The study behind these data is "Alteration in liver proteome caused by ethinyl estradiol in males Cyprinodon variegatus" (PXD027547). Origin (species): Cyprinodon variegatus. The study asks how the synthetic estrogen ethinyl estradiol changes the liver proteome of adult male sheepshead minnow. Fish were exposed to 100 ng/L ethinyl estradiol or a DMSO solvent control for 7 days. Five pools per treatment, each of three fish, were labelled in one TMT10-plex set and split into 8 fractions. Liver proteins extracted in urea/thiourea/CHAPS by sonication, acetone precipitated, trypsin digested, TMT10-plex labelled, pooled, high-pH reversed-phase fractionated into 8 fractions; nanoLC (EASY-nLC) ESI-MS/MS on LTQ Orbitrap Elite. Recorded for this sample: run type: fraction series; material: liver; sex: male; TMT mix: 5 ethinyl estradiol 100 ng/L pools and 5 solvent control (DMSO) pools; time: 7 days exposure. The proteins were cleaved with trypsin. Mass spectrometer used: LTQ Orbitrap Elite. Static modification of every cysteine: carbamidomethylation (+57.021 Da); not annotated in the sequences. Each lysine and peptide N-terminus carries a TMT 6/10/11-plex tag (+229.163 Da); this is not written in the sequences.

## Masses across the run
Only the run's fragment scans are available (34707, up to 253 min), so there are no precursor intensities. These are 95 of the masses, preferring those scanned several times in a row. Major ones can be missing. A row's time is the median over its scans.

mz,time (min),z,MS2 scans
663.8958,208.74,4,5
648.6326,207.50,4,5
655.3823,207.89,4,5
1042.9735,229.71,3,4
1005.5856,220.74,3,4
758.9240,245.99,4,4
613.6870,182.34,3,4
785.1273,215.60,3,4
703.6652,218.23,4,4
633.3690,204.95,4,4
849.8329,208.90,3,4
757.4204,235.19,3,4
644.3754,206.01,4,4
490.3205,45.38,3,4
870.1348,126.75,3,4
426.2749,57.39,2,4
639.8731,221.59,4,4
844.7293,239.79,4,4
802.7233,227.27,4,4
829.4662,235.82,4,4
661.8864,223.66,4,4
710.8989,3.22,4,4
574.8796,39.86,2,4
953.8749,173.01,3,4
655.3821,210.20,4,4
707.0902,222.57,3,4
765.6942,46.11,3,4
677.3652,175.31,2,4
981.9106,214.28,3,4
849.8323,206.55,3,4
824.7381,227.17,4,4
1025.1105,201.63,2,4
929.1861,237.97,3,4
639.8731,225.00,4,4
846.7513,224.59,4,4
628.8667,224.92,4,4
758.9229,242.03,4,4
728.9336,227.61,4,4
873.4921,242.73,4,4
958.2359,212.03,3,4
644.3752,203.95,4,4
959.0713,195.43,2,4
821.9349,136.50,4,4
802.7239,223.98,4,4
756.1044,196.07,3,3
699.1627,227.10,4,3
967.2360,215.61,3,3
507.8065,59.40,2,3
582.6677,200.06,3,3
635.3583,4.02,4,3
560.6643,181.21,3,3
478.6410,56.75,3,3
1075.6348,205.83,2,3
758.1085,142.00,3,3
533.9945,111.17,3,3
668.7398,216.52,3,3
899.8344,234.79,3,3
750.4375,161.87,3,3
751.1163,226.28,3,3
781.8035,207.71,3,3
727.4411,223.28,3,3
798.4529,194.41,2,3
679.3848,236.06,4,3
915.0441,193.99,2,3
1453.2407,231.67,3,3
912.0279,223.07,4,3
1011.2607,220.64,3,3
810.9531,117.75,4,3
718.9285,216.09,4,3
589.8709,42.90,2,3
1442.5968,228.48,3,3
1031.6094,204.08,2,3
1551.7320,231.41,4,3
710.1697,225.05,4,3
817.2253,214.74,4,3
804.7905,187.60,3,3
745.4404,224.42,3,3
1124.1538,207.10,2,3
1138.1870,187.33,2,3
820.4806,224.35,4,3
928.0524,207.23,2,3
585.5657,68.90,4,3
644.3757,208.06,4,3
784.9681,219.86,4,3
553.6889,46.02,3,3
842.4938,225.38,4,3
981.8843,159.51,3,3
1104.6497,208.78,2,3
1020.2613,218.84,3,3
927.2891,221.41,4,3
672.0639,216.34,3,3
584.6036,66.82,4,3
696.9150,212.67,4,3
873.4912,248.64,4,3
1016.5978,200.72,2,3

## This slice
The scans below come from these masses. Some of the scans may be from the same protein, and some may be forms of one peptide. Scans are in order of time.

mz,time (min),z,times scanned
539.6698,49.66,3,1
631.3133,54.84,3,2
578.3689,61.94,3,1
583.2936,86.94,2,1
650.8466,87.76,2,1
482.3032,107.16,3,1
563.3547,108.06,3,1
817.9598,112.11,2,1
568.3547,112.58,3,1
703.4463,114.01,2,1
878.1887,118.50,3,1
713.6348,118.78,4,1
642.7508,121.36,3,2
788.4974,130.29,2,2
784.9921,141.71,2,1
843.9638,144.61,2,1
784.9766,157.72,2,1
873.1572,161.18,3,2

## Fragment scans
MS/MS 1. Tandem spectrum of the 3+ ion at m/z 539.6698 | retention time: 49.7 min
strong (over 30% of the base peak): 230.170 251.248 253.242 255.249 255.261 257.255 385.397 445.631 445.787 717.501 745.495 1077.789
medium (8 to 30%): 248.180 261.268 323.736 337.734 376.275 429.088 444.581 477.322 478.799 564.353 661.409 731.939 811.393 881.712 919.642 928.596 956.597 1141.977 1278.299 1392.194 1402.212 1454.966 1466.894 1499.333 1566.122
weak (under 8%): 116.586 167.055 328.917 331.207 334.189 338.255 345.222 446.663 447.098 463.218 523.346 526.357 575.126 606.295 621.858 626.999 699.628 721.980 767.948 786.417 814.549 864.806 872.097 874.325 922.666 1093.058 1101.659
Putative peptide: KSAPNPSTK
Match probability: 99%
Ion assignments: 376.275 is y(1), 477.322 is y(2), 564.353 is y(3), 661.409 is y(4), 331.207 is y(4) 2+, 337.734 is b(2) 2+, 745.495 is b(3), 956.597 is b(5), 478.799 is b(5) 2+, 717.501 is a(3), 928.596 is a(5), 230.170 is cleaved tag

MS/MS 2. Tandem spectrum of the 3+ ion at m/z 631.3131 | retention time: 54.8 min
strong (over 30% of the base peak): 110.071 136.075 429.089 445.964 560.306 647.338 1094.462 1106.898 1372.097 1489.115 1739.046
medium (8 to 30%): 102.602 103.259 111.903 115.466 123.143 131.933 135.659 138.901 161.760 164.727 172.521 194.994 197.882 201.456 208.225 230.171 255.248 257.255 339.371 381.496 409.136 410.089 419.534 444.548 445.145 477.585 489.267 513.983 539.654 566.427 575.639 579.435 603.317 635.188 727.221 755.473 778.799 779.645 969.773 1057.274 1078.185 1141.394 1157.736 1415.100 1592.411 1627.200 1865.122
Putative peptide: MQASYQDHVAQTQR
Match probability: 90%
Ion assignments: 603.317 is y(5), 489.267 is b(2), 560.306 is b(3), 647.338 is b(4), 110.071 is immonium H, 136.075 is immonium Y, 230.171 is cleaved tag

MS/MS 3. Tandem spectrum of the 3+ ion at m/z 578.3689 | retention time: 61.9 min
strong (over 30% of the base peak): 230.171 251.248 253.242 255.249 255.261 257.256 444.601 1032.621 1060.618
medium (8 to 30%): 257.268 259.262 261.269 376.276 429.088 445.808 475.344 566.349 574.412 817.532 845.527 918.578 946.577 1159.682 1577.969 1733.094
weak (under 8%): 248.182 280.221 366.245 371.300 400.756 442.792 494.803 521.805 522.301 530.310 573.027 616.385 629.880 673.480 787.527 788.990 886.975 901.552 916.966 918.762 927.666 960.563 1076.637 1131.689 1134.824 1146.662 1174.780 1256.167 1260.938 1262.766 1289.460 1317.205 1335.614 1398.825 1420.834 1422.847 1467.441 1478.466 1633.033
Putative peptide: KSGNTNVVVK
Match probability: 99%
Ion assignments: 376.276 is y(1), 475.344 is y(2), 574.412 is y(3), 673.480 is y(4), 787.527 is y(5), 1146.662 is y(9), 366.245 is b(3) 2+, 845.527 is b(4), 946.577 is b(5), 1060.618 is b(6), 1159.682 is b(7), 629.880 is b(8) 2+, 521.805 is b(6)-H2O 2+, 522.301 is b(6)-NH3 2+, 817.532 is a(4), 918.578 is a(5), 1032.621 is a(6), 1131.689 is a(7), 1733.094 is parent, 230.171 is cleaved tag

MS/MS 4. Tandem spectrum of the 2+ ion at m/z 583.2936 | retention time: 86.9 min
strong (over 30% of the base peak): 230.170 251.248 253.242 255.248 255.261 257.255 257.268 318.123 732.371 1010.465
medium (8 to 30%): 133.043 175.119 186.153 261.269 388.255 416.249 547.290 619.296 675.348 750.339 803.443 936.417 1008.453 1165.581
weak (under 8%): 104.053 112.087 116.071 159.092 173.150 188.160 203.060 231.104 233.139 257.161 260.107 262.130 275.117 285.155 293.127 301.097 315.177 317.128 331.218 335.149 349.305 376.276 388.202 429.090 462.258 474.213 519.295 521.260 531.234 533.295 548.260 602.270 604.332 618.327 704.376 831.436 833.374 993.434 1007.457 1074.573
Putative peptide: WMAGGVCR
Match probability: 99%
Ion assignments: 175.119 is y(1), 335.149 is y(2), 548.260 is y(5), 619.296 is y(6), 750.339 is y(7), 416.249 is b(1), 547.290 is b(2), 618.327 is b(3), 675.348 is b(4), 732.371 is b(5), 831.436 is b(6), 318.123 is y(2)-NH3, 474.213 is y(4)-NH3, 531.234 is y(5)-NH3, 602.270 is y(6)-NH3, 388.255 is a(1), 519.295 is a(2), 704.376 is a(5), 803.443 is a(6), 1165.581 is parent, 260.107 is MAG internal, 285.155 is AGGV internal, 317.128 is GVC internal, 104.053 is immonium M, 112.087 is immonium R-NH3, 133.043 is immonium C(cam), 159.092 is immonium W, 230.170 is cleaved tag

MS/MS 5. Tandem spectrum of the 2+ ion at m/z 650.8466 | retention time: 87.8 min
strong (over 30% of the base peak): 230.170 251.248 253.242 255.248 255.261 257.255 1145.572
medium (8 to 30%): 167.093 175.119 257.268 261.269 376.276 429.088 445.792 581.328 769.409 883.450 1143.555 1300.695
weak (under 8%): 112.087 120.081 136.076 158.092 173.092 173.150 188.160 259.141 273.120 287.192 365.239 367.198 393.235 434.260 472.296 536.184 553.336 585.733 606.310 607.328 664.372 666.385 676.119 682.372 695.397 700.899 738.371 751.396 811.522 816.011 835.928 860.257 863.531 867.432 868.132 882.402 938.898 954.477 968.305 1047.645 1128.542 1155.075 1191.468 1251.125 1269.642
Putative peptide: GFFTSNAATR
Match probability: 90%
Ion assignments: 175.119 is y(1), 867.432 is y(8), 287.192 is b(1), 434.260 is b(2), 581.328 is b(3), 682.372 is b(4), 769.409 is b(5), 883.450 is b(6), 158.092 is y(1)-NH3, 259.141 is y(2)-NH3, 664.372 is b(4)-H2O, 751.396 is b(5)-H2O, 553.336 is a(3), 112.087 is immonium R-NH3, 120.081 is immonium F, 230.170 is cleaved tag

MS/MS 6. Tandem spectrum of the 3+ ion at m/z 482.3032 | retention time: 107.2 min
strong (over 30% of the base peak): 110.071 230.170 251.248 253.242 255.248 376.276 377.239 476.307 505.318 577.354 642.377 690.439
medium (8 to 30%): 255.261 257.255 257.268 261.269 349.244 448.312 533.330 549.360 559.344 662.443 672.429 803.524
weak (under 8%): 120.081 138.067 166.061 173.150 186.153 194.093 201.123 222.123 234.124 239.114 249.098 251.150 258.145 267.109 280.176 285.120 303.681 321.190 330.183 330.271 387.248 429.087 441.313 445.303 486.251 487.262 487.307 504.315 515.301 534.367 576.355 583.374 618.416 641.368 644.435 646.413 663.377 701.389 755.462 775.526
Putative peptide: FVTLLHEK
Match probability: 99%
Ion assignments: 376.276 is y(1), 505.318 is y(2), 642.377 is y(3), 755.462 is y(4), 377.239 is b(1), 476.307 is b(2), 577.354 is b(3), 690.439 is b(4), 803.524 is b(5), 487.307 is y(2)-H2O, 559.344 is b(3)-H2O, 672.429 is b(4)-H2O, 349.244 is a(1), 448.312 is a(2), 549.360 is a(3), 662.443 is a(4), 775.526 is a(5), 201.123 is VT internal, 239.114 is HE-CO internal, 249.098 is HE-H2O internal, 251.150 is LH internal, 267.109 is HE internal, 110.071 is immonium H, 120.081 is immonium F, 230.170 is cleaved tag

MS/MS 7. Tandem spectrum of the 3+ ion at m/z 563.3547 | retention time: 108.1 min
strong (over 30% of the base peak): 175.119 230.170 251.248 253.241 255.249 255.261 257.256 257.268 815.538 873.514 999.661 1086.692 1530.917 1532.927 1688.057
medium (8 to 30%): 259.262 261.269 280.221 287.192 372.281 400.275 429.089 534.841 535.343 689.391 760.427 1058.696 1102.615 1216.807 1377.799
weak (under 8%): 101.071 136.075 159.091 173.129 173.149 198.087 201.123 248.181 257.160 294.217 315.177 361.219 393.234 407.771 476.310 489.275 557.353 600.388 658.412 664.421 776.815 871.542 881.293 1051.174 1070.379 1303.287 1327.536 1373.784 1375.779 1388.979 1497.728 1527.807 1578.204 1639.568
Putative peptide: KLDLASLQSVR
Match probability: 99%
Ion assignments: 175.119 is y(1), 361.219 is y(3), 489.275 is y(4), 689.391 is y(6), 760.427 is y(7), 873.514 is y(8), 294.217 is b(1) 2+, 815.538 is b(3), 999.661 is b(5), 1086.692 is b(6), 600.388 is b(7) 2+, 664.421 is b(8) 2+, 257.160 is y(2)-NH3, 534.841 is b(6)-H2O 2+, 1058.696 is a(6), 557.353 is parent-H2O 3+, 101.071 is immonium Q, 230.170 is cleaved tag

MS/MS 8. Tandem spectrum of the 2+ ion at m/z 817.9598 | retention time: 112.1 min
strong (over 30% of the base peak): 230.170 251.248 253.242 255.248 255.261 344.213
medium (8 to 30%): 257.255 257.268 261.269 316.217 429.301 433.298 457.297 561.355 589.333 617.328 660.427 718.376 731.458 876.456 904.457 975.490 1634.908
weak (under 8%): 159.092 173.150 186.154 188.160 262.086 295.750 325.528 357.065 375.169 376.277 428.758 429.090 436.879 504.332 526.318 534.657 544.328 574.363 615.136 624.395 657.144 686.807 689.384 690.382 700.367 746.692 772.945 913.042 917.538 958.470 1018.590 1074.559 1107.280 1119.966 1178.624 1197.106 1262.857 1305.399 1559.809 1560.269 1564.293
Putative peptide: NLCTWAVQGK
Match probability: 99%
Ion assignments: 376.277 is y(1), 433.298 is y(2), 561.355 is y(3), 660.427 is y(4), 731.458 is y(5), 917.538 is y(6), 1018.590 is y(7), 1178.624 is y(8), 344.213 is b(1), 457.297 is b(2), 617.328 is b(3), 718.376 is b(4), 904.457 is b(5), 975.490 is b(6), 1074.559 is b(7), 544.328 is y(3)-NH3, 700.367 is b(4)-H2O, 958.470 is b(6)-NH3, 316.217 is a(1), 429.301 is a(2), 589.333 is a(3), 690.382 is a(4), 876.456 is a(5), 1634.908 is parent, 375.169 is LCT internal, 159.092 is immonium W, 230.170 is cleaved tag

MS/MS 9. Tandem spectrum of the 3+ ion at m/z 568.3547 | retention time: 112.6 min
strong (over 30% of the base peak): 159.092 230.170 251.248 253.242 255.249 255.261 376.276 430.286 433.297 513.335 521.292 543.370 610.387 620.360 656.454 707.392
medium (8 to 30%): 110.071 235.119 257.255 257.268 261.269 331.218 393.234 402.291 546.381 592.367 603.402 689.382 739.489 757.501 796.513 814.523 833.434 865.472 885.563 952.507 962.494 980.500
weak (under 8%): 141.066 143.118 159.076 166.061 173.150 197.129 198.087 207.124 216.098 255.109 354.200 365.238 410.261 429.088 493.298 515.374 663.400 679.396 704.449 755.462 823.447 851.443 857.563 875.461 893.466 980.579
Putative peptide: TVLITGANTGIGK
Match probability: 85%
Alternatives: TVIITGANTGIGK (prob. 15%)
Ion assignments under the best match: 376.276 is y(1), 433.297 is y(2), 546.381 is y(3), 603.402 is y(4), 704.449 is y(5), 331.218 is b(1), 430.286 is b(2), 543.370 is b(3), 656.454 is b(4), 757.501 is b(5), 814.523 is b(6), 885.563 is b(7), 739.489 is b(5)-H2O, 796.513 is b(6)-H2O, 402.291 is a(2), 515.374 is a(3), 857.563 is a(7), 230.170 is cleaved tag
Looks chimeric with: YQVSWSLPHK, charge 3, m/z 568.33; its peaks: 513.335 is y(2), 521.292 is b(2), 610.387 is y(3), 620.360 is b(3), 707.392 is b(4), 893.466 is b(5), 980.500 is b(6)

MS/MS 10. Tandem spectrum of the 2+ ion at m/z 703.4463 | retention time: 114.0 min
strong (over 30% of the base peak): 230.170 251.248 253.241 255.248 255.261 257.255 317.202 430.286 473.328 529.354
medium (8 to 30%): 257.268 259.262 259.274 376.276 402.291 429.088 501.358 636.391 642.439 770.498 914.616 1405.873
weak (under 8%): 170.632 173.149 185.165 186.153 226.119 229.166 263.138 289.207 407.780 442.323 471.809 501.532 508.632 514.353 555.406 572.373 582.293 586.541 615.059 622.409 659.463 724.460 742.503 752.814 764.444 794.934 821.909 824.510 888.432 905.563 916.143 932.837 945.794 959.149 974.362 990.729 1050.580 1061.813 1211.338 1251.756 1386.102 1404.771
Putative peptide: SLVLQYPK
Match probability: 95%
Ion assignments: 376.276 is y(1), 473.328 is y(2), 636.391 is y(3), 764.444 is y(4), 317.202 is b(1), 430.286 is b(2), 529.354 is b(3), 642.439 is b(4), 770.498 is b(5), 289.207 is a(1), 402.291 is a(2), 501.358 is a(3), 742.503 is a(5), 1405.873 is parent, 230.170 is cleaved tag

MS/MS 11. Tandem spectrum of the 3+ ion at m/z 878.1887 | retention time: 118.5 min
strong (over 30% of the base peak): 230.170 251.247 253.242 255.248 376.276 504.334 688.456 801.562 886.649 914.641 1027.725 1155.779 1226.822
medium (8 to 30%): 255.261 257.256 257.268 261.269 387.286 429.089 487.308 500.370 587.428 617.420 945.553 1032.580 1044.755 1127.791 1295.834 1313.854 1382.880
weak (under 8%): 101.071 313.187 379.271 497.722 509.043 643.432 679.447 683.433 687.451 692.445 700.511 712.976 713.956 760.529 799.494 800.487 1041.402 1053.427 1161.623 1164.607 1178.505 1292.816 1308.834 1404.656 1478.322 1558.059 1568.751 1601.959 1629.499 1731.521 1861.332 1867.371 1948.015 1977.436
Putative peptide: KLTLLQASSAESEQALQK
Match probability: 99%
Ion assignments: 376.276 is y(1), 504.334 is y(2), 617.420 is y(3), 688.456 is y(4), 945.553 is y(6), 1032.580 is y(7), 1161.623 is y(8), 587.428 is b(1), 700.511 is b(2), 801.562 is b(3), 914.641 is b(4), 1027.725 is b(5), 1155.779 is b(6), 1226.822 is b(7), 1313.854 is b(8), 487.308 is y(2)-NH3, 799.494 is y(5)-NH3, 1295.834 is b(8)-H2O, 1382.880 is b(9)-H2O, 886.649 is a(4), 1127.791 is a(6), 313.187 is LQA internal, 101.071 is immonium Q, 230.170 is cleaved tag

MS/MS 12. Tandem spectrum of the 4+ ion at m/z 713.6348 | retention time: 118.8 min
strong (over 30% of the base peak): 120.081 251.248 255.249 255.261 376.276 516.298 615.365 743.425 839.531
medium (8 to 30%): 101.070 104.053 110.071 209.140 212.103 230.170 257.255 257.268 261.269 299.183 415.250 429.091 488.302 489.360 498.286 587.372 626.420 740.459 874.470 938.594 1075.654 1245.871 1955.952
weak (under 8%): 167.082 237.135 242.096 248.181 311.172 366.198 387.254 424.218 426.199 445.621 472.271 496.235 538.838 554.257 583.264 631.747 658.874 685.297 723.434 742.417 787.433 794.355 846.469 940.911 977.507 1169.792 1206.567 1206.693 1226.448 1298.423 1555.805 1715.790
Putative peptide: GGATVQMFAPNVDQMHVVNHLK
Match probability: 99%
Ion assignments: 376.276 is y(1), 489.360 is y(2), 626.420 is y(3), 740.459 is y(4), 839.531 is y(5), 938.594 is y(6), 1075.654 is y(7), 1206.693 is y(8), 415.250 is b(3), 516.298 is b(4), 615.365 is b(5), 743.425 is b(6), 874.470 is b(7), 723.434 is y(4)-NH3, 498.286 is b(4)-H2O, 387.254 is a(3), 488.302 is a(4), 587.372 is a(5), 846.469 is a(7), 209.140 is HV-CO internal, 212.103 is PN internal, 237.135 is HV internal, 311.172 is PNV internal, 426.199 is PNVD internal, 496.235 is QMHV internal, 554.257 is PNVDQ internal, 685.297 is PNVDQM internal, 101.070 is immonium Q, 104.053 is immonium M, 110.071 is immonium H, 120.081 is immonium F, 230.170 is cleaved tag

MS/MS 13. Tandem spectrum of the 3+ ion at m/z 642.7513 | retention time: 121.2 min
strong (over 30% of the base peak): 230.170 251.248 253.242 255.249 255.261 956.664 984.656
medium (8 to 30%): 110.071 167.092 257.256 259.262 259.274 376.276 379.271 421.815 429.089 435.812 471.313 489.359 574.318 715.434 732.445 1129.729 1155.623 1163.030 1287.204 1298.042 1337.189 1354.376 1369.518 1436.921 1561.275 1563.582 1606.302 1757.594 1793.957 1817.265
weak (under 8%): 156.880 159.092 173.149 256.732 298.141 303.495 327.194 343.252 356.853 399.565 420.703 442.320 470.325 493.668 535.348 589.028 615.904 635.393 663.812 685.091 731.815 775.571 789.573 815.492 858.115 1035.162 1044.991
Putative peptide: KLGLNPLNELK
Match probability: 98%
Ion assignments: 376.276 is y(1), 489.359 is y(2), 732.445 is y(4), 379.271 is b(3) 2+, 435.812 is b(4) 2+, 984.656 is b(5), 956.664 is a(5), 230.170 is cleaved tag

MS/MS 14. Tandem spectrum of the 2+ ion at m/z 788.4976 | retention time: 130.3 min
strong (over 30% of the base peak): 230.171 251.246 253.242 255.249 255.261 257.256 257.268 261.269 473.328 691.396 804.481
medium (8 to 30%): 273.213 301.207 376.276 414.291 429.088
Putative peptide: AINYLVTVPK
Match probability: 90%
Ion assignments: 376.276 is y(1), 473.328 is y(2), 301.207 is b(1), 414.291 is b(2), 691.396 is b(4), 804.481 is b(5), 273.213 is a(1), 230.171 is cleaved tag

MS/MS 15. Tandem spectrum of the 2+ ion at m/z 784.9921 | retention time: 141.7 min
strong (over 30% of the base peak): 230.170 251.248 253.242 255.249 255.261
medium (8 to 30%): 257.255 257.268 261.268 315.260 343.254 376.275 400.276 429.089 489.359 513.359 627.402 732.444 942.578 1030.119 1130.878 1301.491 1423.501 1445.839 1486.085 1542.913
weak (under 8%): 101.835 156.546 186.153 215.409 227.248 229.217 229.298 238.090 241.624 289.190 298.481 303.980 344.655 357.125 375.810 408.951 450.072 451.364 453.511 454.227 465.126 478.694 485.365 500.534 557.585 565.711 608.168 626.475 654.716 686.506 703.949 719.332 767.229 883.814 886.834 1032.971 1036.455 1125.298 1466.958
Against scan 13, this peptide measures about 357.26 Da lighter. The peaks in common include that scan's y(1), y(2) and y(4). Moved by the same mass: that scan's b(5) to 627.402 (b(4) here).
Putative peptide: LGLNPLNELK
Match probability: 95%
Ion assignments: 376.275 is y(1), 489.359 is y(2), 732.444 is y(4), 942.578 is y(6), 343.254 is b(1), 400.276 is b(2), 513.359 is b(3), 627.402 is b(4), 315.260 is a(1), 485.365 is a(3), 230.170 is cleaved tag

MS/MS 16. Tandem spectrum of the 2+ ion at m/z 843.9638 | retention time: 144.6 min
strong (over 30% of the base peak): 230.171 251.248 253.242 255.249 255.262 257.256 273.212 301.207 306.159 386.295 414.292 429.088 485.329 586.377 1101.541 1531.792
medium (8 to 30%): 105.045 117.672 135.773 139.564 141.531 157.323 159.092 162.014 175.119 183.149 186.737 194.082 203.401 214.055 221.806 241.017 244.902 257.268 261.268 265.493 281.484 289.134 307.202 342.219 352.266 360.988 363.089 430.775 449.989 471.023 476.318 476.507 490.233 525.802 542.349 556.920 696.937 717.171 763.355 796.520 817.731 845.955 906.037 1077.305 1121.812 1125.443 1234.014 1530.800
Putative peptide: AIATPIQGVWDMR
Match probability: 99%
Ion assignments: 175.119 is y(1), 306.159 is y(2), 763.355 is y(6), 1101.541 is y(9), 301.207 is b(1), 414.292 is b(2), 485.329 is b(3), 586.377 is b(4), 796.520 is b(6), 289.134 is y(2)-NH3, 273.212 is a(1), 386.295 is a(2), 159.092 is immonium W, 230.171 is cleaved tag

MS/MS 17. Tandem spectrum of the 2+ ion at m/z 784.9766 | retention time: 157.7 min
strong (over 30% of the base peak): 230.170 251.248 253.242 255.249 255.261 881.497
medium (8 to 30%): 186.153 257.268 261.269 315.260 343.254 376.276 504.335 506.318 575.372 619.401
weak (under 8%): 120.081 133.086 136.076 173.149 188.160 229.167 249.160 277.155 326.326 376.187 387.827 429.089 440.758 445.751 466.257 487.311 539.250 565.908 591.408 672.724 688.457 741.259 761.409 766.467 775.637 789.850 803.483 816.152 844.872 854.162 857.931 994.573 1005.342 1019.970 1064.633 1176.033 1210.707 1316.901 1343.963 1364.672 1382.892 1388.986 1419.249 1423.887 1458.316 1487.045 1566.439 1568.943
Putative peptide: IYLFDIAQK
Match probability: 99%
Ion assignments: 376.276 is y(1), 504.335 is y(2), 575.372 is y(3), 688.457 is y(4), 803.483 is y(5), 343.254 is b(1), 506.318 is b(2), 619.401 is b(3), 766.467 is b(4), 881.497 is b(5), 994.573 is b(6), 487.311 is y(2)-NH3, 315.260 is a(1), 591.408 is a(3), 1568.943 is parent, 376.187 is LFD internal, 539.250 is YLFD internal, 120.081 is immonium F, 136.076 is immonium Y, 230.170 is cleaved tag

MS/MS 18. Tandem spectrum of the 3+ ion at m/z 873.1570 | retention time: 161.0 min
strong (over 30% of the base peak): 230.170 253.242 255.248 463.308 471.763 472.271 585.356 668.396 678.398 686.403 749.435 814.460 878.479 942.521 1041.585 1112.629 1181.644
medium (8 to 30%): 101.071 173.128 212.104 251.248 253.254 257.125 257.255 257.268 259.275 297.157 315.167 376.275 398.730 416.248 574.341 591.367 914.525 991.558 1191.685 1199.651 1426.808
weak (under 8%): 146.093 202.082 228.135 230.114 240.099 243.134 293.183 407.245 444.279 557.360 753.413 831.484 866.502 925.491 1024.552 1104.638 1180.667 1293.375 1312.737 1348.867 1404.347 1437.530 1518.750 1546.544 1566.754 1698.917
Putative peptide: NQLTQQVASINSLLEASQSK
Match probability: 99%
Ion assignments: 376.275 is y(1), 463.308 is y(2), 591.367 is y(3), 678.398 is y(4), 749.435 is y(5), 878.479 is y(6), 991.558 is y(7), 1104.638 is y(8), 1191.685 is y(9), 472.271 is b(2), 585.356 is b(3), 686.403 is b(4), 814.460 is b(5), 942.521 is b(6), 1041.585 is b(7), 1112.629 is b(8), 1199.651 is b(9), 1312.737 is b(10), 574.341 is y(3)-NH3, 668.396 is b(4)-H2O, 925.491 is b(6)-NH3, 1024.552 is b(7)-NH3, 1181.644 is b(9)-H2O, 444.279 is a(2), 557.360 is a(3), 914.525 is a(6), 202.082 is NS internal, 212.104 is TQ-H2O internal, 228.135 is QV internal, 230.114 is TQ internal, 243.134 is LE internal, 257.125 is QQ internal, 297.157 is SIN-H2O internal, 315.167 is SIN internal, 101.071 is immonium Q, 230.170 is cleaved tag

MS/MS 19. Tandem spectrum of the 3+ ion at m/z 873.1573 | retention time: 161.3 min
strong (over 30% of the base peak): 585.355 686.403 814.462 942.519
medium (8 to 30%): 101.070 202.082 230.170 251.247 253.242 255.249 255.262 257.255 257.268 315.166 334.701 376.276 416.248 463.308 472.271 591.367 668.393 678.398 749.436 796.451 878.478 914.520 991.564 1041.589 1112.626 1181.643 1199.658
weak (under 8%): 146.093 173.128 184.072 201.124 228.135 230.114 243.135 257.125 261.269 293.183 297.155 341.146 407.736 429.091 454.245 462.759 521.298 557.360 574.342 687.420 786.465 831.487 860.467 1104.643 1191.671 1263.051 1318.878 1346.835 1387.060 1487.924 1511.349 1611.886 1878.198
The same precursor as scan 18 and at about the same time. Shared peaks include that scan's y(2), y(3), y(4), y(5), y(6), y(7), y(8) and y(9).
Putative peptide: NQLTQQVASINSLLEASQSK
Match probability: 99%
Ion assignments: 376.276 is y(1), 463.308 is y(2), 591.367 is y(3), 678.398 is y(4), 749.436 is y(5), 878.478 is y(6), 991.564 is y(7), 1104.643 is y(8), 1191.671 is y(9), 472.271 is b(2), 585.355 is b(3), 686.403 is b(4), 814.462 is b(5), 942.519 is b(6), 1041.589 is b(7), 1112.626 is b(8), 1199.658 is b(9), 574.342 is y(3)-NH3, 860.467 is y(6)-H2O, 668.393 is b(4)-H2O, 796.451 is b(5)-H2O, 1181.643 is b(9)-H2O, 557.360 is a(3), 786.465 is a(5), 914.520 is a(6), 173.128 is SI-CO internal, 184.072 is NS-H2O internal, 201.124 is SI internal, 202.082 is NS internal, 228.135 is QV internal, 230.114 is TQ internal, 243.135 is LE internal, 257.125 is QQ internal, 297.155 is SIN-H2O internal, 315.166 is SIN internal, 101.070 is immonium Q, 230.170 is cleaved tag

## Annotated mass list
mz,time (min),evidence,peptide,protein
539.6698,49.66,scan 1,KSAPNPSTK,Ribosome binding protein 1a (A0A3Q2ECP7)
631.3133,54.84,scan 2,MQASYQDHVAQTQR,Ribosome binding protein 1a (A0A3Q2ECP7)
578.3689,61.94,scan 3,KSGNTNVVVK,Retinol dehydrogenase 12-like (A0A3Q2E8M3)
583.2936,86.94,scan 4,WMAGGVCR,Retinol dehydrogenase 12-like (A0A3Q2E8M3)
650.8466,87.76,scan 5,GFFTSNAATR,26S proteasome non-ATPase regulatory subunit 3 (A0A3Q2G0T1)
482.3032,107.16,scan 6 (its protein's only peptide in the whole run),FVTLLHEK,Receptor expression-enhancing protein (A0A3Q2EC91) (rests on one peptide)
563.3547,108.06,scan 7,KLDLASLQSVR,Retinol dehydrogenase 12-like (A0A3Q2E8M3)
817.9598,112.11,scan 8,NLCTWAVQGK,Zgc:162944 (A0A3Q2GQL0)
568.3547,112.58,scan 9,TVLITGANTGIGK,Retinol dehydrogenase 12-like (A0A3Q2E8M3)
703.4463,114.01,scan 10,SLVLQYPK,Retinol dehydrogenase 12-like (A0A3Q2E8M3)
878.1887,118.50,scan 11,KLTLLQASSAESEQALQK,Ribosome binding protein 1a (A0A3Q2ECP7)
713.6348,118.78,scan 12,GGATVQMFAPNVDQMHVVNHLK,Zgc:162944 (A0A3Q2GQL0)
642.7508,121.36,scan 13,KLGLNPLNELK,Tpd52 like 2b (A0A3Q2EH74)
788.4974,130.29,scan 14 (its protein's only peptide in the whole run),AINYLVTVPK,DnaJ homolog subfamily C member 25 (A0A3Q2D502) (rests on one peptide)
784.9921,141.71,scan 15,LGLNPLNELK,Tpd52 like 2b (A0A3Q2EH74)
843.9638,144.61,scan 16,AIATPIQGVWDMR,AGO2
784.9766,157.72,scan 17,IYLFDIAQK,26S proteasome non-ATPase regulatory subunit 3 (A0A3Q2G0T1)
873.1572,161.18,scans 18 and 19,NQLTQQVASINSLLEASQSK,Ribosome binding protein 1a (A0A3Q2ECP7)

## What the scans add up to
- Scans 1, 2, 11, 18 and 19: 4 peptides of Ribosome binding protein 1a (A0A3Q2ECP7). These scans cover residues 227-235, 458-471, 561-578 and 647-666 of its 1127 residues.
- Scans 3, 4, 7, 9 and 10: 5 peptides of Retinol dehydrogenase 12-like (A0A3Q2E8M3). These scans cover residues 9-16, 34-41, 50-62 and 95-115 of its 331 residues.
- Scans 5 and 17: 2 peptides of 26S proteasome non-ATPase regulatory subunit 3 (A0A3Q2G0T1). These scans cover residues 108-117 and 407-415 of its 524 residues.
- Scans 8 and 12: 2 peptides of Zgc:162944 (A0A3Q2GQL0). These scans cover residues 63-84 and 131-140 of its 254 residues.
- Scans 13 and 15: 2 peptides of Tpd52 like 2b (A0A3Q2EH74). These scans cover residues 84-94 of its 223 residues.